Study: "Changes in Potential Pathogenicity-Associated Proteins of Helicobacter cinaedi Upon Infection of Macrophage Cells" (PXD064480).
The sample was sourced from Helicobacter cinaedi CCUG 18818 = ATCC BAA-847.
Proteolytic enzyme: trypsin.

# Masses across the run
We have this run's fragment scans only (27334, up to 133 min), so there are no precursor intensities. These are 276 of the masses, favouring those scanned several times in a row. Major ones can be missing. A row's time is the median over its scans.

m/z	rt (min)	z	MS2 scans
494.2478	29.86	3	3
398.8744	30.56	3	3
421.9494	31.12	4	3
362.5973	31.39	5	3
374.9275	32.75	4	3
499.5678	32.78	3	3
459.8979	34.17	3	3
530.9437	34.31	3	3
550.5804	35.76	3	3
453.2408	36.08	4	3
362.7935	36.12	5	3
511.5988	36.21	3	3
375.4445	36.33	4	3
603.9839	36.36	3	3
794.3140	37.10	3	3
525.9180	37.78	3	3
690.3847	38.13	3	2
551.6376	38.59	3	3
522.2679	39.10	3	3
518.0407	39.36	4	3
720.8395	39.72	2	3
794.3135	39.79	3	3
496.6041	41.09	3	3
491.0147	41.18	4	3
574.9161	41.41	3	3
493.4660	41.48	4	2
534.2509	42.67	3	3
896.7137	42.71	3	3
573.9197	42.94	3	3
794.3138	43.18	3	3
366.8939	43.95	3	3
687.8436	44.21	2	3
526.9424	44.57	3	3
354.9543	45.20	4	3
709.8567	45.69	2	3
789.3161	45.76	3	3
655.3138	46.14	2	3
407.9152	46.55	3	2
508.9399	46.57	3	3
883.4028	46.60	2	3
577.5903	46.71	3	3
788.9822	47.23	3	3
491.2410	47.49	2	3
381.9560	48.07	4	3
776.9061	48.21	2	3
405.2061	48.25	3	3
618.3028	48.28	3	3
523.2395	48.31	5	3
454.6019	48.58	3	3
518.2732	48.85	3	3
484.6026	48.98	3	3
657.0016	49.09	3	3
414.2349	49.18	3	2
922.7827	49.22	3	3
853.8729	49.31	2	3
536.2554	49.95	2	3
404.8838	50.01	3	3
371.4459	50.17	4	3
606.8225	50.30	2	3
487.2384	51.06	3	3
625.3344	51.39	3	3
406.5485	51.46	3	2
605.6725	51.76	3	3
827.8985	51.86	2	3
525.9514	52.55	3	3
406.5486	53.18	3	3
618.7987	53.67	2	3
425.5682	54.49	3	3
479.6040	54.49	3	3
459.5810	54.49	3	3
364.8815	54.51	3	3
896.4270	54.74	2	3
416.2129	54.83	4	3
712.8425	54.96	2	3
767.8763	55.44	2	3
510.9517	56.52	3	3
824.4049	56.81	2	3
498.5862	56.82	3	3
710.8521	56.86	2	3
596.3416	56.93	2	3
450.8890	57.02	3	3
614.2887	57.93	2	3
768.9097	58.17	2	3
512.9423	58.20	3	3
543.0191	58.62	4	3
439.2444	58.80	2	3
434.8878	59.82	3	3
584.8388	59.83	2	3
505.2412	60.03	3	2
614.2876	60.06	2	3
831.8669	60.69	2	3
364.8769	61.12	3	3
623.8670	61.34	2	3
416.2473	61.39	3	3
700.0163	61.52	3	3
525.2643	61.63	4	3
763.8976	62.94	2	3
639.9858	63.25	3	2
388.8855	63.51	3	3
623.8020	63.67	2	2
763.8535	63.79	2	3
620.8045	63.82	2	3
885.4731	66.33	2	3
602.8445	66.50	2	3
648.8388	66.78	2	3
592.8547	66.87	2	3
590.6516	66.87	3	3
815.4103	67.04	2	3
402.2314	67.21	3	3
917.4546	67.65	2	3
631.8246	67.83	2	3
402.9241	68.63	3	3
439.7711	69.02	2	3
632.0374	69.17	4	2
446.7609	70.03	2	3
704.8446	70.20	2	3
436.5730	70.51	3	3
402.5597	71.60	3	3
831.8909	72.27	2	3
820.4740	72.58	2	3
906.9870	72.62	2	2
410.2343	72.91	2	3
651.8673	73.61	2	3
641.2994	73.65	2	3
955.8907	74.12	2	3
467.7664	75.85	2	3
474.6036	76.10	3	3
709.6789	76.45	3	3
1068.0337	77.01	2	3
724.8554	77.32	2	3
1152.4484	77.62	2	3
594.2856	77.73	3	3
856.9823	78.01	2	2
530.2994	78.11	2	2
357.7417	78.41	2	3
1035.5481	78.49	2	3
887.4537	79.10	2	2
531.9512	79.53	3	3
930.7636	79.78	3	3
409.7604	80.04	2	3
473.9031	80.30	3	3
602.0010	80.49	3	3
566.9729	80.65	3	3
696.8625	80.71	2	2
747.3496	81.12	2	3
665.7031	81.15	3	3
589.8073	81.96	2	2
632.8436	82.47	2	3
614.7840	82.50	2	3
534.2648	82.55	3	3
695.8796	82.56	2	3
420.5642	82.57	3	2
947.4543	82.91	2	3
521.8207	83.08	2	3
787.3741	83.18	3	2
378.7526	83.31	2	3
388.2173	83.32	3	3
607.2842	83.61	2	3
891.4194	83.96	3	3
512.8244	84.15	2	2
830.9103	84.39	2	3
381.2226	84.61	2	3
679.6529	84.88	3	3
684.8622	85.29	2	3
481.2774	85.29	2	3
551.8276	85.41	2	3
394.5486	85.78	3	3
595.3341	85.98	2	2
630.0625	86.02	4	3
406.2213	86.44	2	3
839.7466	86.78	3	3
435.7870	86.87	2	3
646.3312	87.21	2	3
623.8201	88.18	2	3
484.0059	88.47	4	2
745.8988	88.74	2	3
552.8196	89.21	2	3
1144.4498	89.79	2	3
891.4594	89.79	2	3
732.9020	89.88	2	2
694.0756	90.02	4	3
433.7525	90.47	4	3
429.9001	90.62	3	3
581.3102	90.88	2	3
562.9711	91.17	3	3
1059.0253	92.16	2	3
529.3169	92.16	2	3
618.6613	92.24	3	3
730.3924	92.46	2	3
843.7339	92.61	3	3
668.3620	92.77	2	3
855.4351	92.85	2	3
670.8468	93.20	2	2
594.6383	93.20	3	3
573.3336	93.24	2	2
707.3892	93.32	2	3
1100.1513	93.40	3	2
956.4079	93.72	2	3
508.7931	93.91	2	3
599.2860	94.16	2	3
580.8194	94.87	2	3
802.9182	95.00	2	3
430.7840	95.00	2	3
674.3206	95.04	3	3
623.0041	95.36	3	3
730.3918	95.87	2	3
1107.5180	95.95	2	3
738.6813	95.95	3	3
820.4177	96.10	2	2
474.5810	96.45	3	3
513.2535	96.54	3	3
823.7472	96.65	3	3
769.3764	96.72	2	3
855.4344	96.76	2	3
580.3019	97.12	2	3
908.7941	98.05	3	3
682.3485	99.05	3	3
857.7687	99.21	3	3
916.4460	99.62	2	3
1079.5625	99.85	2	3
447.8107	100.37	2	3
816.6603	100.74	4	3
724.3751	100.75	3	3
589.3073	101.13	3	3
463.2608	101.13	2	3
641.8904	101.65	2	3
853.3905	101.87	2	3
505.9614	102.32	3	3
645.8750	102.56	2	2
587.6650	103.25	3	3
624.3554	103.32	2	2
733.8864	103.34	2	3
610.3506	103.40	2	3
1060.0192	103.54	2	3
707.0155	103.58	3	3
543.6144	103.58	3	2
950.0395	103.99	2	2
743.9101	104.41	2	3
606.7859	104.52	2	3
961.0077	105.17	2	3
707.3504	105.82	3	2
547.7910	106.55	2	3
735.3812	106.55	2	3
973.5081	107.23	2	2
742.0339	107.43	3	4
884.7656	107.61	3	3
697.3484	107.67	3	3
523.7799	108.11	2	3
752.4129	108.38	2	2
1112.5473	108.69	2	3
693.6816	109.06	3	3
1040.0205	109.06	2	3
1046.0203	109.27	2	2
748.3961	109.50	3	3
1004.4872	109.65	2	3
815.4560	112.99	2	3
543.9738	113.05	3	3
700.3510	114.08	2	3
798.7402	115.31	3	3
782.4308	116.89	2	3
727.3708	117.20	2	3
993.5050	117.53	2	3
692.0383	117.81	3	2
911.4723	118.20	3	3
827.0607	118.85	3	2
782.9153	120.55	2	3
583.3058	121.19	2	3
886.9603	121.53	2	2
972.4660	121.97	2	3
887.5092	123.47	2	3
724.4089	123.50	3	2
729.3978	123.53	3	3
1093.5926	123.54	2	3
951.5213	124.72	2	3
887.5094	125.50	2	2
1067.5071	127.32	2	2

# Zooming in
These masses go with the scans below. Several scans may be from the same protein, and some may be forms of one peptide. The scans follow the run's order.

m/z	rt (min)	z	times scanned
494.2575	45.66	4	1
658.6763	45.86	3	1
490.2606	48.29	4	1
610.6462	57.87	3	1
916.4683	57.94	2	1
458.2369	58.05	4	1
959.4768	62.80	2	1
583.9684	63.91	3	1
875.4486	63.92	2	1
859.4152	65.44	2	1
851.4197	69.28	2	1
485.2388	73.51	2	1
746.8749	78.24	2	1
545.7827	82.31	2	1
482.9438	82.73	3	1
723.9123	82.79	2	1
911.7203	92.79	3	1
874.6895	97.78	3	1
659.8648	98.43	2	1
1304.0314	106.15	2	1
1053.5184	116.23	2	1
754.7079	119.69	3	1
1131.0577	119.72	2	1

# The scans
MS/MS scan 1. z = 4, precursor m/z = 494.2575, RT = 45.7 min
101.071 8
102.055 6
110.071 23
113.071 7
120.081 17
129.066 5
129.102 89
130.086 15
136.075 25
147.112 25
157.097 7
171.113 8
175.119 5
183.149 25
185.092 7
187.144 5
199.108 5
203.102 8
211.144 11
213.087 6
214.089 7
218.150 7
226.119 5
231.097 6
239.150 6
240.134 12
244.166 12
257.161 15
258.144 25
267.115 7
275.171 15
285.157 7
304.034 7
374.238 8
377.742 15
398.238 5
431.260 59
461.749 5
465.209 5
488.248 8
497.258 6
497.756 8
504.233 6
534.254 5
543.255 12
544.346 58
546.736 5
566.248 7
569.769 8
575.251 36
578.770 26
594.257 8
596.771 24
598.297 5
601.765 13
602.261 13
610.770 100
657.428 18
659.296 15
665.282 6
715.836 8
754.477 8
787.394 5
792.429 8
Assigned peaks:
- 147.112: y1
- 275.171: y2
- 374.238: y3
- 431.260: y4
- 544.346: y5
- 657.428: y6
- 754.477: y7
- 377.742: y7^2+
- 129.102: b2^2+
- 546.736: b9^2+
- 575.251: b10^2+
- 610.770: b11^2+
- 659.296: b12^2+
- 715.836: b13^2+
- 130.086: y1-NH3
- 257.161: y2-H2O
- 258.144: y2-NH3
- 566.248: b10-H2O^2+
- 601.765: b11-H2O^2+
- 602.261: b11-NH3^2+
- 129.066: internal GA
- 157.097: internal GV
- 171.113: internal LG
- 183.149: internal PL-CO
- 211.144: internal PL
- 226.119: internal GAP
- 285.157: internal GVQ
- 398.238: internal LGVQ
- 101.071: imm Q
- 102.055: imm E
- 110.071: imm H
- 136.075: imm Y
Call: KKM(+15.99)DHSEYGGAPLLGVQK
Posterior probability: 99%
Alternatives: none close

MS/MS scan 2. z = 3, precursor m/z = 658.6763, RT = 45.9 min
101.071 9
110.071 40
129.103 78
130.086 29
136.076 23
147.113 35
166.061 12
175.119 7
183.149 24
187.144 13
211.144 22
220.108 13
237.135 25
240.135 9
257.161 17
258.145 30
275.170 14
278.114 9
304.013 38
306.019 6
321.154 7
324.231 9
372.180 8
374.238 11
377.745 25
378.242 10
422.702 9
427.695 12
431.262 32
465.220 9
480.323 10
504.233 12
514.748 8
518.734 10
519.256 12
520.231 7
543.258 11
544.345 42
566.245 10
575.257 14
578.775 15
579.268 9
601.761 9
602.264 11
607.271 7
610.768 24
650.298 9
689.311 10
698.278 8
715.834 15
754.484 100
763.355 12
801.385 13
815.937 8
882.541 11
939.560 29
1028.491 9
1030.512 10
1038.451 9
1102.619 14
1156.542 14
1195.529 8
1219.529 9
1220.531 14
Same neutral mass as scan 1, at another charge and at about the same time. Shared peaks include that scan's b13^2+, y1, y2, y3, y4, y5, y7 and y7^2+.
Assigned peaks:
- 147.113: y1
- 275.170: y2
- 374.238: y3
- 431.262: y4
- 544.345: y5
- 754.484: y7
- 377.745: y7^2+
- 882.541: y9
- 939.560: y10
- 1102.619: y11
- 129.103: b2^2+
- 519.256: b4
- 372.180: b6^2+
- 575.257: b10^2+
- 1220.531: b11
- 610.768: b11^2+
- 715.834: b13^2+
- 130.086: y1-NH3
- 257.161: y2-H2O
- 258.145: y2-NH3
- 427.695: b7-H2O^2+
- 566.245: b10-H2O^2+
- 1156.542: b11-CH4SO
- 601.761: b11-H2O^2+
- 602.264: b11-NH3^2+
- 650.298: b12-H2O^2+
- 183.149: internal PL-CO
- 211.144: internal PL
- 278.114: internal YGG
- 324.231: internal PLL
- 101.071: imm Q
- 110.071: imm H
- 136.076: imm Y
Call: KKM(+15.99)DHSEYGGAPLLGVQK
Posterior probability: 99%
Alternatives: none close

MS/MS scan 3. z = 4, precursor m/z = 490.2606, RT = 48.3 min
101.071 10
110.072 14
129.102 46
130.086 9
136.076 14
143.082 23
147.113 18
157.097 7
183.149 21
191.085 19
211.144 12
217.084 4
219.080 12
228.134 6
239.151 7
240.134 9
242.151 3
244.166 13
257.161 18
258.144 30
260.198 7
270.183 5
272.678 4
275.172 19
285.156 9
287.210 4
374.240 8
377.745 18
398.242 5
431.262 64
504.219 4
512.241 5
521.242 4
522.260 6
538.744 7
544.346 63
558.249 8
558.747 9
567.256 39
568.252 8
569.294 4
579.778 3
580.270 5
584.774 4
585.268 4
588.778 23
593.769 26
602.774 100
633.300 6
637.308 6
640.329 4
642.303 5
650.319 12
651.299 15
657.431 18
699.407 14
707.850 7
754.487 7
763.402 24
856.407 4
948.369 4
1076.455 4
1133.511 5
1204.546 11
Against scan 1, the neutral mass is about 15.99 Da lighter. Recurring here: scan 1's y1, y2, y3, y4, y5, y6, y7 and y7^2+. Moved by the same mass, divided by the ion's charge: that scan's b9^2+ to 538.744, b10^2+ to 567.256, b11^2+ to 602.774, b12^2+ to 651.299, b13^2+ to 707.850.
Assigned peaks:
- 147.113: y1
- 275.172: y2
- 374.240: y3
- 431.262: y4
- 544.346: y5
- 272.678: y5^2+
- 657.431: y6
- 754.487: y7
- 377.745: y7^2+
- 129.102: b2^2+
- 130.086: b3^3+
- 640.329: b5
- 856.407: b7
- 538.744: b9^2+
- 1133.511: b10
- 567.256: b10^2+
- 1204.546: b11
- 602.774: b11^2+
- 651.299: b12^2+
- 707.850: b13^2+
- 257.161: y2-H2O
- 258.144: y2-NH3
- 558.249: b10-H2O^2+
- 558.747: b10-NH3^2+
- 593.769: b11-H2O^2+
- 642.303: b12-H2O^2+
- 157.097: internal GV
- 183.149: internal PL-CO
- 211.144: internal PL
- 217.084: internal SE
- 228.134: internal VQ
- 270.183: internal LGV
- 285.156: internal GVQ
- 398.242: internal LGVQ
- 101.071: imm Q
- 110.072: imm H
- 136.076: imm Y
Call: KKMDHSEYGGAPLLGVQK
Posterior probability: 99%
Alternatives: none close

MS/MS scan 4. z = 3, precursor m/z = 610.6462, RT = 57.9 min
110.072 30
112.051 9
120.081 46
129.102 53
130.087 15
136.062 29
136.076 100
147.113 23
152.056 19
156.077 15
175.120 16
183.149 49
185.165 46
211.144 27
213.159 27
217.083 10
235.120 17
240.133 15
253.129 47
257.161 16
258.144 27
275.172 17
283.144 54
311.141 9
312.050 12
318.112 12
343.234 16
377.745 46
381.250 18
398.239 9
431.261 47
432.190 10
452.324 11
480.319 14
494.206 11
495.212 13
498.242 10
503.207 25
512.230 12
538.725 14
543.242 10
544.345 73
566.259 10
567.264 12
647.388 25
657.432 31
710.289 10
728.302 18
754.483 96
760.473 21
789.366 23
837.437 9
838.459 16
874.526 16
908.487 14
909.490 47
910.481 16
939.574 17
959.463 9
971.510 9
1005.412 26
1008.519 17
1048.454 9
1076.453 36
Compared with scan 3, the neutral mass is about 128.10 Da lighter. Recurring here: scan 3's y1, y2, y4, y5, y6, y7 and y7^2+. Shifted by that mass, divided by the ion's charge: scan 3's b5 to 512.230 (b4 here), b7 to 728.302 (b6 here), b10 to 1005.412 (b9 here), b10^2+ to 503.207 (b9^2+ here), b11 to 1076.453 (b10 here).
Assigned peaks:
- 147.113: y1
- 275.172: y2
- 431.261: y4
- 544.345: y5
- 657.432: y6
- 754.483: y7
- 377.745: y7^2+
- 512.230: b4
- 728.302: b6
- 1005.412: b9
- 503.207: b9^2+
- 1076.453: b10
- 538.725: b10^2+
- 129.102: y1-H2O
- 130.087: y1-NH3
- 257.161: y2-H2O
- 258.144: y2-NH3
- 710.289: b6-H2O
- 494.206: b9-H2O^2+
- 1048.454: a10
- 183.149: internal PL-CO
- 211.144: internal PL
- 217.083: internal SE
- 381.250: internal PLLG
- 398.239: internal LGVQ
- 480.319: internal PLLGV
- 110.072: imm H
- 136.076: imm Y
Call: KMDHSEYGGAPLLGVQK
Posterior probability: 99%
Alternatives: none close

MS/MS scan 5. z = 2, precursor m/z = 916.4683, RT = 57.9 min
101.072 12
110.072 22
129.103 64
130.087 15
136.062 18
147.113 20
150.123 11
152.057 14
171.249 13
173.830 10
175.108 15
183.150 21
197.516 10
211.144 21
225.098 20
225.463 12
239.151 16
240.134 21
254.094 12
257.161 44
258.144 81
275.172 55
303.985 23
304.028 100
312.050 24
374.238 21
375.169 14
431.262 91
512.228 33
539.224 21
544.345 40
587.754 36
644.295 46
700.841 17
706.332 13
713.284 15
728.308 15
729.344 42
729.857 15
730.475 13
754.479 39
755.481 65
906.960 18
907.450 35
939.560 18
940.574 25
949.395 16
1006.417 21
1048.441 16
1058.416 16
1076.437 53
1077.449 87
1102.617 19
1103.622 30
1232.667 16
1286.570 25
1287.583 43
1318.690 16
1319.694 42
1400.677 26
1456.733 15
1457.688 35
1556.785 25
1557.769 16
Assigned peaks:
- 147.113: y1
- 275.172: y2
- 374.238: y3
- 431.262: y4
- 544.345: y5
- 754.479: y7
- 939.560: y10
- 1102.617: y11
- 1318.690: y13
- 375.169: b3
- 512.228: b4
- 728.308: b6
- 1076.437: b10
- 1286.570: b12
- 129.103: y1-H2O
- 130.087: y1-NH3
- 257.161: y2-H2O
- 258.144: y2-NH3
- 1058.416: b10-H2O
- 906.960: precursor-NH3^2+
- 101.072: imm Q
- 110.072: imm H
- 755.481: y7 13C
- 1077.449: b10 13C
- 1103.622: y11 13C
- 1287.583: b12 13C
- 1319.694: y13 13C
Call: KMDHSEYGGAPLLGVQK isolated at M+2
Posterior probability: 99%
Alternatives: none close

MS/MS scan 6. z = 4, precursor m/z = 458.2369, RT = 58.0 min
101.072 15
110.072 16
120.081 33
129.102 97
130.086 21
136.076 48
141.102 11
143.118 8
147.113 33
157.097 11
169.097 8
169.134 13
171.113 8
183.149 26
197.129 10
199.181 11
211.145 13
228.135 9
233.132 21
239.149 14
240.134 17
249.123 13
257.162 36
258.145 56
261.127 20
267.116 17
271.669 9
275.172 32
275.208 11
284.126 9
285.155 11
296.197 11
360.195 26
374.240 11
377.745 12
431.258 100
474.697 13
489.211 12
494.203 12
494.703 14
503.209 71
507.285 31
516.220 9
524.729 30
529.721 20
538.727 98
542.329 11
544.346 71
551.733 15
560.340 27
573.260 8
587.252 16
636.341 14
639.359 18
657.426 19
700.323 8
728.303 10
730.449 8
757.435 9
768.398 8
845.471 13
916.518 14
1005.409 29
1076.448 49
The same neutral mass as scan 4, in a different charge state and at about the same time. The peaks in common include scan 4's b10, b10^2+, y1, y2, y4, y5, y6 and y7^2+.
Assigned peaks:
- 147.113: y1
- 275.172: y2
- 374.240: y3
- 431.258: y4
- 544.346: y5
- 657.426: y6
- 377.745: y7^2+
- 728.303: b6
- 474.697: b8^2+
- 1005.409: b9
- 503.209: b9^2+
- 1076.448: b10
- 538.727: b10^2+
- 587.252: b11^2+
- 129.102: y1-H2O
- 130.086: y1-NH3
- 257.162: y2-H2O
- 258.145: y2-NH3
- 494.203: b9-H2O^2+
- 529.721: b10-H2O^2+
- 141.102: internal AP-CO
- 143.118: internal LG-CO
- 157.097: internal GV
- 169.097: internal AP
- 171.113: internal LG
- 183.149: internal PL-CO
- 211.145: internal PL
- 228.135: internal VQ
- 285.155: internal GVQ
- 101.072: imm Q
- 110.072: imm H
- 136.076: imm Y
- 494.703: b9-H2O^2+ 13C
Call: KMDHSEYGGAPLLGVQK
Posterior probability: 99%
Alternatives: none close
Further peaks fit a co-eluting peptide: M(+15.99)LVPADGIEGVKK, 3+, precursor 458.26. Ions: b2 261.127, y2 275.208, b3 360.195, y5 560.340, y7 730.449, y8 845.471

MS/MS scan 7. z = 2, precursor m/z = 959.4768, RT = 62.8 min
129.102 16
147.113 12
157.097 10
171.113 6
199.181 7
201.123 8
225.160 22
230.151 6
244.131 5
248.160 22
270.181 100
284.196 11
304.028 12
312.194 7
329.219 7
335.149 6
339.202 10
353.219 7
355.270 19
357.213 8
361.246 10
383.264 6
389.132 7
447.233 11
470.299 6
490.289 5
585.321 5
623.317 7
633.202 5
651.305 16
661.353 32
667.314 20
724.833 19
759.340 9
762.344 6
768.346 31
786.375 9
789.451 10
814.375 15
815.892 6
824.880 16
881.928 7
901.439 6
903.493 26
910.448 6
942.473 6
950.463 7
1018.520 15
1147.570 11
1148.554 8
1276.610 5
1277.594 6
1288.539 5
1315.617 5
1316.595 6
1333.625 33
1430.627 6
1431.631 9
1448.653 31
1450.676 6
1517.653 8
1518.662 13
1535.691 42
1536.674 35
Assigned peaks:
- 147.113: y1
- 248.160: y2
- 361.246: y3
- 490.289: y4
- 661.353: y6
- 789.451: y7
- 903.493: y8
- 1018.520: y9
- 1147.570: y10
- 1276.610: y11
- 1333.625: y12
- 667.314: y12^2+
- 1448.653: y13
- 724.833: y13^2+
- 1535.691: y14
- 768.346: y14^2+
- 824.880: y15^2+
- 157.097: b2
- 270.181: b3
- 383.264: b4
- 470.299: b5
- 585.321: b6
- 230.151: y2-H2O
- 1315.617: y12-H2O
- 1316.595: y12-NH3
- 1430.627: y13-H2O
- 1431.631: y13-NH3
- 1517.653: y14-H2O
- 1518.662: y14-NH3
- 759.340: y14-H2O^2+
- 815.892: y15-H2O^2+
- 901.439: y17-NH3^2+
- 129.102: a2
- 355.270: a4
- 950.463: precursor-H2O^2+
- 171.113: internal GL
- 201.123: internal LS
- 284.196: internal GLL
- 389.132: internal SN(+0.98)GE
Call: VGLLSN(+0.98)GEEDNKGNELTK
Posterior probability: 99%
Alternatives: none close

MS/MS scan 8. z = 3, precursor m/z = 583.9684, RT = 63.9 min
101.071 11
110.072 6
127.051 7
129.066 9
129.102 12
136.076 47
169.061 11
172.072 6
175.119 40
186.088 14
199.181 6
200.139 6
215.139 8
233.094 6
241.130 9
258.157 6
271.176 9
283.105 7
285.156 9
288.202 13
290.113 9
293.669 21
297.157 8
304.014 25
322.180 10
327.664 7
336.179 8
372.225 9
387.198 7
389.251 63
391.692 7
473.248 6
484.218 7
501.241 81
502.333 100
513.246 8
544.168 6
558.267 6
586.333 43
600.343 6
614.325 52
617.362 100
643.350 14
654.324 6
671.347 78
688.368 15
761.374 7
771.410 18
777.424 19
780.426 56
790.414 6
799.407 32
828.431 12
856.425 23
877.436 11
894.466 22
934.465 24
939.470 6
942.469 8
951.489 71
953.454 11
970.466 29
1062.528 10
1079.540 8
Assigned peaks:
- 175.119: y1
- 288.202: y2
- 389.251: y3
- 502.333: y4
- 617.362: y5
- 780.426: y6
- 894.466: y7
- 951.489: y8
- 1079.540: y9
- 258.157: b2
- 387.198: b3
- 501.241: b4
- 614.325: b5
- 671.347: b6
- 336.179: b6^2+
- 799.407: b7
- 856.425: b8
- 970.466: b9
- 271.176: y2-NH3
- 372.225: y3-NH3
- 877.436: y7-NH3
- 934.465: y8-NH3
- 1062.528: y9-NH3
- 241.130: b2-NH3
- 484.218: b4-NH3
- 654.324: b6-NH3
- 327.664: b6-NH3^2+
- 391.692: b7-NH3^2+
- 558.267: b10-H2O^2+
- 473.248: a4
- 586.333: a5
- 643.350: a6
- 771.410: a7
- 828.431: a8
- 942.469: a9
- 172.072: internal GN
- 186.088: internal GQ
- 215.139: internal IT
- 285.156: internal NLG
- 101.071: imm Q
- 136.076: imm Y
Call: TRENLGQGNYDITIR
Posterior probability: 99%
Alternatives: none close

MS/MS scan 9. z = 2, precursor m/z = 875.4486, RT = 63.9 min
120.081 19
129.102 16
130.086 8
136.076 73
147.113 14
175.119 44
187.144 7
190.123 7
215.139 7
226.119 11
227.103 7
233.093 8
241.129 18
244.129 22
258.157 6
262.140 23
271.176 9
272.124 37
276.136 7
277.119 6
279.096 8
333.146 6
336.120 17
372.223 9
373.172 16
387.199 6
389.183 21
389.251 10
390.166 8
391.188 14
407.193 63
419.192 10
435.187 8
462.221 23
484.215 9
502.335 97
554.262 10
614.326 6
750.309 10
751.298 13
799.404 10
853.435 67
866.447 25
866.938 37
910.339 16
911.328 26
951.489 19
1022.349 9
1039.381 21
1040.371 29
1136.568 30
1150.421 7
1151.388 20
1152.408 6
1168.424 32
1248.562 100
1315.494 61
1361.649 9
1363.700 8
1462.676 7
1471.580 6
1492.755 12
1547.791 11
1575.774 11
Same neutral mass as scan 8, at another charge and at about the same time. Shared peaks include scan 8's b2, b3, b5, b7, y1, y3, y4 and y8.
Assigned peaks:
- 175.119: y1
- 389.251: y3
- 502.335: y4
- 951.489: y8
- 1136.568: y10
- 1363.700: y12
- 1492.755: y13
- 258.157: b2
- 387.199: b3
- 614.326: b5
- 799.404: b7
- 1248.562: b11
- 1361.649: b12
- 1575.774: b14
- 271.176: y2-NH3
- 372.223: y3-NH3
- 241.129: b2-NH3
- 484.215: b4-NH3
- 1547.791: a14
- 866.447: precursor-H2O^2+
- 866.938: precursor-NH3^2+
- 187.144: internal IT-CO
- 215.139: internal IT
- 279.096: internal YD
- 136.076: imm Y
Call: TRENLGQGNYDITIR
Posterior probability: 99%
Alternatives: none close

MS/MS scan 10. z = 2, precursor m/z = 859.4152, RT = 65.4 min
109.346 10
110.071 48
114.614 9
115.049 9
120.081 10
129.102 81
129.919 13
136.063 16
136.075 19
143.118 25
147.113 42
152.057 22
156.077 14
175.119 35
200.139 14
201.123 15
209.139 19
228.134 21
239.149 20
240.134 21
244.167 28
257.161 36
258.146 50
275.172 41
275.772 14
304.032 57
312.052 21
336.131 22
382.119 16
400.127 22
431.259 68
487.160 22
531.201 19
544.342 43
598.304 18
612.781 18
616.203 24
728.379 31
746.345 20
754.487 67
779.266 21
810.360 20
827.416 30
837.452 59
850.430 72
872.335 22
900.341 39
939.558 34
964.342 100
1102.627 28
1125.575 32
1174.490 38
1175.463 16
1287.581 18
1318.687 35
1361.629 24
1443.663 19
Compared with scan 1, this peptide measures about 256.19 Da lighter. The peaks in common include scan 1's y1, y2, y4, y5 and y7. Moved by the same mass, divided by the ion's charge: scan 1's b12^2+ to 531.201 (b10^2+ here).
Assigned peaks:
- 147.113: y1
- 275.172: y2
- 431.259: y4
- 544.342: y5
- 754.487: y7
- 939.558: y10
- 1102.627: y11
- 1318.687: y13
- 728.379: y14^2+
- 400.127: b3
- 487.160: b4
- 616.203: b5
- 779.266: b6
- 964.342: b9
- 531.201: b10^2+
- 1174.490: b11
- 1287.581: b12
- 1443.663: b14
- 129.102: y1-H2O
- 257.161: y2-H2O
- 258.146: y2-NH3
- 336.131: b3-CH4SO
- 382.119: b3-H2O
- 900.341: b9-CH4SO
- 827.416: precursor-CH4SO^2+
- 115.049: internal GG
- 200.139: internal VQ-CO
- 228.134: internal VQ
- 110.071: imm H
- 136.075: imm Y
Call: M(+15.99)DHSEYGGAPLLGVQK
Posterior probability: 99%
Alternatives: none close

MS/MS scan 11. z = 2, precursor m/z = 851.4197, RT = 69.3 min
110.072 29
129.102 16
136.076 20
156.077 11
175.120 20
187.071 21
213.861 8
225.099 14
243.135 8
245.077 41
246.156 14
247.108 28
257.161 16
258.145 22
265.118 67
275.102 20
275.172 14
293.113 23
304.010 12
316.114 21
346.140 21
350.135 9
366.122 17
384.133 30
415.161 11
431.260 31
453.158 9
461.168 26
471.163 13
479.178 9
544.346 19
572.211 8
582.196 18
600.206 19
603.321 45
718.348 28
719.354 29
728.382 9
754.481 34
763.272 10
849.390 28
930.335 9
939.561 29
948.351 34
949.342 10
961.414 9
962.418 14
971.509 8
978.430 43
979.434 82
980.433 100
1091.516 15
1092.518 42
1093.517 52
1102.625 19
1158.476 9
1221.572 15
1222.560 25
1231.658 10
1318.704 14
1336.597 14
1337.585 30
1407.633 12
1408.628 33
Against scan 10, the neutral mass is about 15.99 Da lighter. The peaks in common include scan 10's y2, y4, y5, y7, y10, y11, y13 and y14^2+. Moved by the same mass: that scan's b3 to 384.133, b4 to 471.163, b5 to 600.206, b6 to 763.272, b9 to 948.351.
Assigned peaks:
- 275.172: y2
- 431.260: y4
- 544.346: y5
- 754.481: y7
- 939.561: y10
- 1102.625: y11
- 1231.658: y12
- 1318.704: y13
- 728.382: y14^2+
- 384.133: b3
- 471.163: b4
- 600.206: b5
- 763.272: b6
- 948.351: b9
- 1158.476: b11
- 129.102: y1-H2O
- 257.161: y2-H2O
- 258.145: y2-NH3
- 366.122: b3-H2O
- 453.158: b4-H2O
- 582.196: b5-H2O
- 930.335: b9-H2O
- 572.211: a5
- 350.135: internal EYG
- 110.072: imm H
- 136.076: imm Y
Call: MDHSEYGGAPLLGVQK
Posterior probability: 99%
Alternatives: none close
Further peaks fit a co-eluting peptide: EYADEIEMDTQQAR, 2+, precursor 849.87. Ions: y1 175.120, y2 246.156, b2 293.113, b4 479.178, y5 603.321, y6 718.348, y7 849.390, y8 978.430, y9 1091.516

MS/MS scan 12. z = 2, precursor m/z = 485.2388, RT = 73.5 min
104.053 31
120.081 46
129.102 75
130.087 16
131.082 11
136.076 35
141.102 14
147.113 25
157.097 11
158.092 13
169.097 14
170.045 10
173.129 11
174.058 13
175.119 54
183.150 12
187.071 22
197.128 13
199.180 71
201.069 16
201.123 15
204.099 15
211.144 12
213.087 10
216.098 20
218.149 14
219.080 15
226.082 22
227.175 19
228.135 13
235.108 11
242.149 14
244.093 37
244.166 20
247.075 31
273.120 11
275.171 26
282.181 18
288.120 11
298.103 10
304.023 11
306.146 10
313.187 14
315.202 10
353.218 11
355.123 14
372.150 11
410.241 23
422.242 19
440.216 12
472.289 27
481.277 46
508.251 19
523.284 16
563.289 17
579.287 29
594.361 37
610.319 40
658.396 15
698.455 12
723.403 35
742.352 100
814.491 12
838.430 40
Assigned peaks:
- 147.113: y1
- 218.149: y2
- 275.171: y3
- 422.242: y4
- 523.284: y5
- 610.319: y6
- 723.403: y7
- 838.430: y8
- 247.075: b2
- 129.102: y1-H2O
- 130.087: y1-NH3
- 201.123: y2-NH3
- 219.080: a2
- 306.146: internal TFG
- 104.053: imm M
- 120.081: imm F
Call: MDLSTFGAK
Posterior probability: 99%
Alternatives: none close

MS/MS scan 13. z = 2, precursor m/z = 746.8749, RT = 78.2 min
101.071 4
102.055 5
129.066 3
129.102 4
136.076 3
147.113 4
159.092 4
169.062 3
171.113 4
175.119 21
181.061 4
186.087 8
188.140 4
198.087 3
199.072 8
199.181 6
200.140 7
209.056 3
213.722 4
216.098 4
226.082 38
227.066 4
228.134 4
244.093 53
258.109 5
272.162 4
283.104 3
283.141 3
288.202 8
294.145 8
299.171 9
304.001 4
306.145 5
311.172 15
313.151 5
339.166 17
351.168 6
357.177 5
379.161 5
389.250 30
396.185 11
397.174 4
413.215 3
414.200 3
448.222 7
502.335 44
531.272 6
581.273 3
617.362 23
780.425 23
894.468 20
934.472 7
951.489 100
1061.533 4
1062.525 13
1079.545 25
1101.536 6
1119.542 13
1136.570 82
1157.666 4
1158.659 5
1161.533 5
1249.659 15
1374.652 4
Relative to scan 9, this peptide measures about 257.15 Da lighter. The peaks in common include scan 9's y1, y3, y4, y8 and y10. Shifted by that mass: that scan's b5 to 357.177 (b3 here).
Assigned peaks:
- 175.119: y1
- 288.202: y2
- 389.250: y3
- 502.335: y4
- 617.362: y5
- 780.425: y6
- 894.468: y7
- 951.489: y8
- 1079.545: y9
- 1136.570: y10
- 1249.659: y11
- 244.093: b2
- 357.177: b3
- 414.200: b4
- 934.472: y8-NH3
- 1061.533: y9-H2O
- 1062.525: y9-NH3
- 531.272: y9-H2O^2+
- 1119.542: y10-NH3
- 226.082: b2-H2O
- 227.066: b2-NH3
- 339.166: b3-H2O
- 396.185: b4-H2O
- 397.174: b4-NH3
- 581.273: b6-H2O
- 102.055: a1
- 216.098: a2
- 171.113: internal LG
- 186.087: internal GQ
- 200.140: internal NL-CO
- 228.134: internal NL
- 299.171: internal LGQ
- 413.215: internal NLGQ
- 101.071: imm Q
- 136.076: imm Y
Call: ENLGQGNYDITIR
Posterior probability: 99%
Alternatives: none close

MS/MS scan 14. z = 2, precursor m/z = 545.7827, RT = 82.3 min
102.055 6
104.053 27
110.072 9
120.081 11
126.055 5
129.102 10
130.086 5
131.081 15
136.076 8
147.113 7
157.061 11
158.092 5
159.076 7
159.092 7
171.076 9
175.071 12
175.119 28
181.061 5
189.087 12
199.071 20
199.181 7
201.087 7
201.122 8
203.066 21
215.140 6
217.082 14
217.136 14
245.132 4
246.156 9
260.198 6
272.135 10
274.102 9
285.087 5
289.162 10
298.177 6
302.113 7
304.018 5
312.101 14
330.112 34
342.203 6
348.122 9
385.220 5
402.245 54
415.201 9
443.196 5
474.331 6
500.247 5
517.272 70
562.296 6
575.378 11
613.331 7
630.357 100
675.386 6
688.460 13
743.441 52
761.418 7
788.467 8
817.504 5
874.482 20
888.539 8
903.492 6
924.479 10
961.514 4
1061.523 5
Assigned peaks:
- 175.119: y1
- 289.162: y2
- 402.245: y3
- 517.272: y4
- 630.357: y5
- 743.441: y6
- 874.482: y7
- 961.514: y8
- 217.082: b2
- 348.122: b3
- 158.092: y1-NH3
- 272.135: y2-NH3
- 385.220: y3-NH3
- 500.247: y4-NH3
- 613.331: y5-NH3
- 199.071: b2-H2O
- 330.112: b3-H2O
- 443.196: b4-H2O
- 102.055: a1
- 189.087: a2
- 217.136: internal ML-CO
- 245.132: internal ML
- 342.203: internal LLD
- 104.053: imm M
Call: ESMLLDINR
Posterior probability: 99%
Alternatives: none close
Further peaks fit a co-eluting peptide: SDAEITTLLK, 2+, precursor 545.80. Ions: y1 147.113, b2 203.066, y2 260.198, b3 274.102, y4 474.331, y5 575.378, y6 688.460, y7 817.504, y8 888.539

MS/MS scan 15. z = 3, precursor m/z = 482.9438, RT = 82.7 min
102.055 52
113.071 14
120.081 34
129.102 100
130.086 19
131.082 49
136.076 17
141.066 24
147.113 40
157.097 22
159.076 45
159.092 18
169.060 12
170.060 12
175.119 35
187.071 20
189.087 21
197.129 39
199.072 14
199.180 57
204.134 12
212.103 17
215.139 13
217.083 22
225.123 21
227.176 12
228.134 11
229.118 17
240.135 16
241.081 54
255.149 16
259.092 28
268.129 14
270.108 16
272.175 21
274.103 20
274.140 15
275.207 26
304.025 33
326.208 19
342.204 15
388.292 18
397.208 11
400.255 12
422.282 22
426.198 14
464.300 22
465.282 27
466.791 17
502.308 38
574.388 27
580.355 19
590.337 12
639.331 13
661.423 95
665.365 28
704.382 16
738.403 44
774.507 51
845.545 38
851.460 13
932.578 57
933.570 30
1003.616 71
Assigned peaks:
- 147.113: y1
- 275.207: y2
- 388.292: y3
- 574.388: y5
- 661.423: y6
- 774.507: y7
- 845.545: y8
- 932.578: y9
- 466.791: y9^2+
- 1003.616: y10
- 502.308: y10^2+
- 580.355: y12^2+
- 159.076: b2
- 129.102: y1-H2O
- 130.086: y1-NH3
- 141.066: b2-H2O
- 270.108: b3-H2O
- 426.198: b5-H2O
- 131.082: a2
- 228.134: internal GVA
- 274.103: internal SEG
- 274.140: internal SSV
- 102.055: imm E
Call: ASEGVASAISSVLKK
Posterior probability: 99%
Alternatives: none close

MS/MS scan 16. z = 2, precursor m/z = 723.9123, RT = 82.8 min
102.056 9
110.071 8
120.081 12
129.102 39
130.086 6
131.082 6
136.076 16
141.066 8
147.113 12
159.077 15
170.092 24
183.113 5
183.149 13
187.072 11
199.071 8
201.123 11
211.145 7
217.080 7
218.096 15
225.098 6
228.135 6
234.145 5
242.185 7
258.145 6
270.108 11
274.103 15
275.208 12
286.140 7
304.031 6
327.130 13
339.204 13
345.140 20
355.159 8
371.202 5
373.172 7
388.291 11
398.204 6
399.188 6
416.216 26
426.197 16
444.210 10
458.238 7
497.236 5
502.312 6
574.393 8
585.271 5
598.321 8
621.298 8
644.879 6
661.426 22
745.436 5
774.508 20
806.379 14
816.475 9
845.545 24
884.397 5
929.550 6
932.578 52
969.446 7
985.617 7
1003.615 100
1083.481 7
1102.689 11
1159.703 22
Same neutral mass as scan 15, at another charge and at about the same time. Shared peaks include scan 15's y3, y5, y6, y7, y8, y9, y10 and y10^2+.
Assigned peaks:
- 147.113: y1
- 275.208: y2
- 388.291: y3
- 574.393: y5
- 661.426: y6
- 774.508: y7
- 845.545: y8
- 932.578: y9
- 1003.615: y10
- 502.312: y10^2+
- 1102.689: y11
- 1159.703: y12
- 644.879: y13^2+
- 159.077: b2
- 345.140: b4
- 444.210: b5
- 129.102: y1-H2O
- 130.086: y1-NH3
- 141.066: b2-H2O
- 270.108: b3-H2O
- 327.130: b4-H2O
- 426.197: b5-H2O
- 497.236: b6-H2O
- 131.082: a2
- 416.216: a5
- 183.113: internal IS-H2O
- 187.072: internal EG
- 199.071: internal SE-H2O
- 201.123: internal IS
- 217.080: internal SE
- 228.135: internal GVA
- 242.185: internal LK
- 258.145: internal VAS
- 274.103: internal SEG
- 286.140: internal EGV
- 373.172: internal SEGV
- 102.056: imm E
Call: ASEGVASAISSVLKK
Posterior probability: 99%
Alternatives: none close

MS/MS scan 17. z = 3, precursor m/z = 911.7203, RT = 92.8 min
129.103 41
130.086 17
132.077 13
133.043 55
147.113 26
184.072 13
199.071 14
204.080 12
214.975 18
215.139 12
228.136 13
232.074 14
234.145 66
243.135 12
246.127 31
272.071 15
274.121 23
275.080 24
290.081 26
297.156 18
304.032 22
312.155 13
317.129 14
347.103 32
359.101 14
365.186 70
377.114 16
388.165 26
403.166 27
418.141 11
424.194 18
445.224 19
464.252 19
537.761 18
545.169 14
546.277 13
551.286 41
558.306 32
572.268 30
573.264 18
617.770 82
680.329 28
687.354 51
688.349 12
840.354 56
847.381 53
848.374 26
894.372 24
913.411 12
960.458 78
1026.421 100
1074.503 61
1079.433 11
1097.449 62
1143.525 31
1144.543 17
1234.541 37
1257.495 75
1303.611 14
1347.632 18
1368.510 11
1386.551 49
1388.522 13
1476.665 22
Assigned peaks:
- 147.113: y1
- 234.145: y2
- 365.186: y3
- 464.252: y4
- 551.286: y5
- 680.329: y6
- 840.354: y7
- 1026.421: y9
- 1097.449: y10
- 1257.495: y11
- 1386.551: y12
- 445.224: b4
- 558.306: b5
- 687.354: b6
- 847.381: b7
- 424.194: b7^2+
- 960.458: b8
- 1074.503: b9
- 537.761: b9^2+
- 1234.541: b10
- 617.770: b10^2+
- 1347.632: b11
- 1476.665: b12
- 129.103: y1-H2O
- 130.086: y1-NH3
- 894.372: y8-NH3
- 1079.433: y10-H2O
- 1368.510: y12-H2O
- 204.080: internal C(+57.02)A-CO
- 215.139: internal LE-CO
- 228.136: internal IN
- 232.074: internal C(+57.02)A
- 243.135: internal LE
- 246.127: internal C(+57.02)I-CO
- 272.071: internal EC(+57.02)-H2O
- 274.121: internal C(+57.02)I
- 275.080: internal NC(+57.02)
- 290.081: internal EC(+57.02)
- 317.129: internal GMQ
- 347.103: internal C(+57.02)AD
- 359.101: internal C(+57.02)ES-H2O
- 377.114: internal C(+57.02)ES
- 388.165: internal C(+57.02)IN
- 403.166: internal LEC(+57.02)
- 418.141: internal C(+57.02)ADA
- 133.043: imm C(cam)
Call: KGMQLEC(+57.02)INC(+57.02)LEC(+57.02)ADAC(+57.02)ESVMSK
Posterior probability: 99%
Alternatives: none close

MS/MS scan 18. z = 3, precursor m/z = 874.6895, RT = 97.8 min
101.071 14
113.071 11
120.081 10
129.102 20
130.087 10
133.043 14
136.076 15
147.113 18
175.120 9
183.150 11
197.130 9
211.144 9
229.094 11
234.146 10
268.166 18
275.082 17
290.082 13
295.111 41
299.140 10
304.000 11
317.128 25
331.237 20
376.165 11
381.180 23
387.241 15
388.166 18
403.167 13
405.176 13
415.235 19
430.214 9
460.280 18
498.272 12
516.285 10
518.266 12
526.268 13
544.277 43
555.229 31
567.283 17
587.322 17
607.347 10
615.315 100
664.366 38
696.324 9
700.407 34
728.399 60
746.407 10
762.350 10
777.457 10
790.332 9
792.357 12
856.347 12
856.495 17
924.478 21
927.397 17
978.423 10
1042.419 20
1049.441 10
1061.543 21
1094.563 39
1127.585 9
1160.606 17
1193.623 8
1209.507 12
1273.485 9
Assigned peaks:
- 147.113: y1
- 234.146: y2
- 381.180: y3
- 567.283: y5
- 696.324: y6
- 856.347: y7
- 927.397: y8
- 1042.419: y9
- 1273.485: y11
- 317.128: b3
- 430.214: b4
- 129.102: y1-H2O
- 130.087: y1-NH3
- 792.357: y7-CH4SO
- 978.423: y9-CH4SO
- 101.071: imm Q
- 133.043: imm C(cam)
Call: GMQLEC(+57.02)INC(+57.02)LEC(+57.02)ADAC(+57.02)ESVM(+15.99)SK isolated at M+1
Posterior probability: 98%
Alternatives: none close

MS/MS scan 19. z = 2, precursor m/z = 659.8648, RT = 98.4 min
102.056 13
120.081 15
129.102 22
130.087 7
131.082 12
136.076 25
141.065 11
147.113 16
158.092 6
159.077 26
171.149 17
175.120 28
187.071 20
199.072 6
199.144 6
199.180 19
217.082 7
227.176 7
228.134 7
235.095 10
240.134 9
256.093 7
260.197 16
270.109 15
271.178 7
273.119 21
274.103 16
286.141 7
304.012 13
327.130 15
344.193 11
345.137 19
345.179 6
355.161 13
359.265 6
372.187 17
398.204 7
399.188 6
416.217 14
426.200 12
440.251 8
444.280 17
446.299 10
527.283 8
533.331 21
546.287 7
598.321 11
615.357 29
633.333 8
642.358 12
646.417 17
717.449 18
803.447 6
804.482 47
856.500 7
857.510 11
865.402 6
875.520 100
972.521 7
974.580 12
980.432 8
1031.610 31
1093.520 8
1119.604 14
Relative to scan 15, the neutral mass is about 128.09 Da lighter. Recurring here: that scan's b2 and y1. Moved by the same mass: scan 15's y3 to 260.197 (y2 here), y5 to 446.299 (y4 here), y6 to 533.331 (y5 here), y7 to 646.417 (y6 here), y8 to 717.449 (y7 here).
Assigned peaks:
- 147.113: y1
- 260.197: y2
- 359.265: y3
- 446.299: y4
- 533.331: y5
- 646.417: y6
- 717.449: y7
- 804.482: y8
- 875.520: y9
- 974.580: y10
- 1031.610: y11
- 159.077: b2
- 345.137: b4
- 129.102: y1-H2O
- 130.087: y1-NH3
- 857.510: y9-H2O
- 141.065: b2-H2O
- 270.109: b3-H2O
- 327.130: b4-H2O
- 426.200: b5-H2O
- 131.082: a2
- 187.071: internal EG
- 199.072: internal SE-H2O
- 217.082: internal SE
- 228.134: internal GVA
- 256.093: internal SEG-H2O
- 274.103: internal SEG
- 286.141: internal EGV
- 102.056: imm E
Call: ASEGVASAISSVLK
Posterior probability: 99%
Alternatives: none close

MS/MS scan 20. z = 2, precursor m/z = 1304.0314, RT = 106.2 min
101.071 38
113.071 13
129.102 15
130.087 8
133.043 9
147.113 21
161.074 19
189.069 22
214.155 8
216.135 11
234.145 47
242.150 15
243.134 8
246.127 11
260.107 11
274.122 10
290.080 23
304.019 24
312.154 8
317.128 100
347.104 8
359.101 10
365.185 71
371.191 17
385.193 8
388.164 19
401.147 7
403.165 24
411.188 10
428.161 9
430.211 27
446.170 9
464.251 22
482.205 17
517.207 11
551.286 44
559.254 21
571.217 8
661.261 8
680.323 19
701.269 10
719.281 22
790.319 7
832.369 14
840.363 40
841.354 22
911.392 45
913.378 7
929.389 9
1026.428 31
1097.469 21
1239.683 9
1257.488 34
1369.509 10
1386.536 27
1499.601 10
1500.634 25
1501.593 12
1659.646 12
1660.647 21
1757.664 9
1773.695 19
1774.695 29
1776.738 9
Assigned peaks:
- 147.113: y1
- 234.145: y2
- 365.185: y3
- 464.251: y4
- 551.286: y5
- 680.323: y6
- 840.363: y7
- 911.392: y8
- 1026.428: y9
- 1097.469: y10
- 1257.488: y11
- 1386.536: y12
- 1499.601: y13
- 1659.646: y14
- 1773.695: y15
- 189.069: b2
- 317.128: b3
- 430.211: b4
- 559.254: b5
- 719.281: b6
- 832.369: b7
- 129.102: y1-H2O
- 130.087: y1-NH3
- 216.135: y2-H2O
- 1369.509: y12-NH3
- 701.269: b6-H2O
- 929.389: b8-NH3
- 161.074: a2
- 214.155: internal QL-CO
- 242.150: internal QL
- 243.134: internal LE
- 246.127: internal C(+57.02)I-CO
- 260.107: internal MQ
- 274.122: internal C(+57.02)I
- 290.080: internal EC(+57.02)
- 347.104: internal C(+57.02)AD
- 371.191: internal QLE
- 388.164: internal C(+57.02)IN
- 403.165: internal LEC(+57.02)
- 517.207: internal EC(+57.02)IN
- 101.071: imm Q
- 133.043: imm C(cam)
- 1660.647: y14 13C
- 1774.695: y15 13C
Call: GMQLEC(+57.02)INC(+57.02)LEC(+57.02)ADAC(+57.02)ESVMSK isolated at M+2
Posterior probability: 98%
Alternatives: none close

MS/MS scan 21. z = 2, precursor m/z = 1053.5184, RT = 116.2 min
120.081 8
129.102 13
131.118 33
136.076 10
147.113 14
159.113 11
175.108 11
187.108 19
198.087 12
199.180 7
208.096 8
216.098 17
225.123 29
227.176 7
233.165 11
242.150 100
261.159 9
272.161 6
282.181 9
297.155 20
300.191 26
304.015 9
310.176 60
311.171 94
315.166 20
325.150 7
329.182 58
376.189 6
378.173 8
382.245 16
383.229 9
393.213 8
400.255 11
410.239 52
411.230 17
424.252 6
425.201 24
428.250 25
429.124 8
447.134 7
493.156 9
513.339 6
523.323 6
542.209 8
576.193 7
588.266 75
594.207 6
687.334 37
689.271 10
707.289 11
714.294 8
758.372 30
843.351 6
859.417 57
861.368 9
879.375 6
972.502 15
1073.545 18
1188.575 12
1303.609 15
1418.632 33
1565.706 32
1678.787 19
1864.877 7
Assigned peaks:
- 147.113: y1
- 310.176: y2
- 425.201: y3
- 588.266: y4
- 687.334: y5
- 758.372: y6
- 859.417: y7
- 972.502: y8
- 1073.545: y9
- 1188.575: y10
- 1303.609: y11
- 1418.632: y12
- 1565.706: y13
- 1678.787: y14
- 1864.877: y16
- 242.150: b2
- 329.182: b3
- 428.250: b4
- 129.102: y1-H2O
- 225.123: b2-NH3
- 311.171: b3-H2O
- 410.239: b4-H2O
- 523.323: b5-H2O
- 400.255: a4
- 159.113: internal SV-CO
- 187.108: internal SV
- 198.087: internal QS-H2O
- 216.098: internal QS
- 233.165: internal LF-CO
- 261.159: internal LF
- 272.161: internal TAV
- 282.181: internal SVL-H2O
- 297.155: internal QSV-H2O
- 300.191: internal SVL
- 315.166: internal QSV
- 376.189: internal LFD
- 447.134: internal DDDT
- 493.156: internal FDDD
- 120.081: imm F
- 136.076: imm Y
Call: IQSVLFDDDTITAVYDYK
Posterior probability: 99%
Alternatives: none close

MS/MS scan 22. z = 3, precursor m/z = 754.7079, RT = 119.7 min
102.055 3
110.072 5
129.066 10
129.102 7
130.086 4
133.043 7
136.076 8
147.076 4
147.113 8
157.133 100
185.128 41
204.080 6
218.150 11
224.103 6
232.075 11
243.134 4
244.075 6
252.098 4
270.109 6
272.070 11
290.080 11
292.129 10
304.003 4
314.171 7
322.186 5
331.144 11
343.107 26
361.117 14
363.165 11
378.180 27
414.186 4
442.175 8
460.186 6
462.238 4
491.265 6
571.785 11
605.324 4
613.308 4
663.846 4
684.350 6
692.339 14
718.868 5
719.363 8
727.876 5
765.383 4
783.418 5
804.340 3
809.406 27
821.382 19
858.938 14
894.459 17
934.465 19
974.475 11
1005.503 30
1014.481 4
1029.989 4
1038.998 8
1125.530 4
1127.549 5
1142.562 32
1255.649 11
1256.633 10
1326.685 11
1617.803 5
Assigned peaks:
- 147.113: y1
- 218.150: y2
- 378.180: y3
- 491.265: y4
- 692.339: y6
- 821.382: y7
- 934.465: y8
- 1005.503: y9
- 1142.562: y10
- 571.785: y10^2+
- 1255.649: y11
- 1326.685: y12
- 663.846: y12^2+
- 727.876: y13^2+
- 1617.803: y14
- 809.406: y14^2+
- 858.938: y15^2+
- 894.459: y16^2+
- 974.475: y17^2+
- 1038.998: y18^2+
- 185.128: b2
- 314.171: b3
- 129.102: y1-H2O
- 130.086: y1-NH3
- 1125.530: y10-NH3
- 718.868: y13-H2O^2+
- 719.363: y13-NH3^2+
- 1029.989: y18-H2O^2+
- 157.133: a2
- 204.080: internal C(+57.02)A-CO
- 232.075: internal C(+57.02)A
- 243.134: internal IE
- 272.070: internal EC(+57.02)-H2O
- 290.080: internal EC(+57.02)
- 292.129: internal YQ
- 322.186: internal ALH
- 331.144: internal C(+57.02)AV
- 343.107: internal EC(+57.02)A-H2O
- 361.117: internal EC(+57.02)A
- 363.165: internal YQA
- 460.186: internal EC(+57.02)AV
- 462.238: internal AVYQ
- 102.055: imm E
- 110.072: imm H
- 133.043: imm C(cam)
- 136.076: imm Y
Call: AIEC(+57.02)AVYQALHAIESNIC(+57.02)AK isolated at M+1
Posterior probability: 99%
Alternatives: none close

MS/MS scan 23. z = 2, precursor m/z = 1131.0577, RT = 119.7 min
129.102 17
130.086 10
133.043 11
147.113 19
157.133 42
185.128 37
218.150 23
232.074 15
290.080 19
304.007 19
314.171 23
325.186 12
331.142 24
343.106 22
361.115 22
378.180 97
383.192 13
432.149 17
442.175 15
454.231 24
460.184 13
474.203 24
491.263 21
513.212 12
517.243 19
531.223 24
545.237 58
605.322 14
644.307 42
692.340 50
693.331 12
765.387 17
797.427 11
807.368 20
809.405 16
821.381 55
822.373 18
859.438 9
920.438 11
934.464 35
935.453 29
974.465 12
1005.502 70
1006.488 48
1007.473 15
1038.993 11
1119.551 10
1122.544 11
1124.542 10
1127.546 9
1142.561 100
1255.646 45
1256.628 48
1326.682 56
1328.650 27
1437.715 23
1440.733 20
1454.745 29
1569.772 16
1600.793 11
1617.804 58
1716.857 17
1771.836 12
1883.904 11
Assigned peaks:
- 147.113: y1
- 218.150: y2
- 378.180: y3
- 491.263: y4
- 692.340: y6
- 821.381: y7
- 934.464: y8
- 1005.502: y9
- 1142.561: y10
- 1255.646: y11
- 1326.682: y12
- 1454.745: y13
- 1617.804: y14
- 809.405: y14^2+
- 1716.857: y15
- 974.465: y17^2+
- 1038.993: y18^2+
- 185.128: b2
- 314.171: b3
- 474.203: b4
- 545.237: b5
- 644.307: b6
- 807.368: b7
- 1119.551: b10
- 1440.733: b13
- 1569.772: b14
- 129.102: y1-H2O
- 130.086: y1-NH3
- 1124.542: y10-H2O
- 1437.715: y13-NH3
- 157.133: a2
- 517.243: a5
- 1122.544: precursor-NH3^2+
- 232.074: internal C(+57.02)A
- 290.080: internal EC(+57.02)
- 331.142: internal C(+57.02)AV
- 343.106: internal EC(+57.02)A-H2O
- 361.115: internal EC(+57.02)A
- 460.184: internal EC(+57.02)AV
- 133.043: imm C(cam)
Call: AIEC(+57.02)AVYQALHAIESNIC(+57.02)AK
Posterior probability: 99%
Alternatives: none close

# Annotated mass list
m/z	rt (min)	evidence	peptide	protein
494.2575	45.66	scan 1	KKM(+15.99)DHSEYGGAPLLGVQK	plsX
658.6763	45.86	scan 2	KKM(+15.99)DHSEYGGAPLLGVQK	plsX
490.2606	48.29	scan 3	KKMDHSEYGGAPLLGVQK	plsX
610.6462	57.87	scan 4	KMDHSEYGGAPLLGVQK	plsX
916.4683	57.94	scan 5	KMDHSEYGGAPLLGVQK isolated at M+2	plsX
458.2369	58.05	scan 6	KMDHSEYGGAPLLGVQK	plsX
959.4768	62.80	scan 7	VGLLSN(+0.98)GEEDNKGNELTK	plsX
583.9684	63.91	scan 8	TRENLGQGNYDITIR	ccoG
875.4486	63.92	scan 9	TRENLGQGNYDITIR	ccoG
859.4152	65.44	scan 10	M(+15.99)DHSEYGGAPLLGVQK	plsX
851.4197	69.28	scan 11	MDHSEYGGAPLLGVQK	plsX
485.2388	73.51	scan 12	MDLSTFGAK	ccoG
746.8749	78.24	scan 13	ENLGQGNYDITIR	ccoG
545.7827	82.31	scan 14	ESMLLDINR	ccoG
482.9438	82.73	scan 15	ASEGVASAISSVLKK	plsX
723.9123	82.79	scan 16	ASEGVASAISSVLKK	plsX
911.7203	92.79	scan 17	KGMQLEC(+57.02)INC(+57.02)LEC(+57.02)ADAC(+57.02)ESVMSK	ccoG
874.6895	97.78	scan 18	GMQLEC(+57.02)INC(+57.02)LEC(+57.02)ADAC(+57.02)ESVM(+15.99)SK isolated at M+1	ccoG
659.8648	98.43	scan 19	ASEGVASAISSVLK	plsX
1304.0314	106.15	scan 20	GMQLEC(+57.02)INC(+57.02)LEC(+57.02)ADAC(+57.02)ESVMSK isolated at M+2	ccoG
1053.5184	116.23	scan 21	IQSVLFDDDTITAVYDYK	ccoG
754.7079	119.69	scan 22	AIEC(+57.02)AVYQALHAIESNIC(+57.02)AK isolated at M+1	plsX
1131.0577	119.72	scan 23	AIEC(+57.02)AVYQALHAIESNIC(+57.02)AK	plsX

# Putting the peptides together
- Scans 1, 2, 3, 4, 5, 6, 7, 10, 11, 15, 16, 19, 22 and 23: 7 peptides of Phosphate acyltransferase (plsX, A0AAI8QHS0). These scans cover residues 173-190, 232-246, 270-287 and 300-319 of its 334 residues.
- Scans 8, 9, 12, 13, 14, 17, 18, 20 and 21: 7 peptides of Cytochrome c oxidase accessory protein CcoG (ccoG, A0AAI8MKM7). These scans cover residues 119-127, 203-220, 264-286, 336-344 and 416-430 of its 458 residues.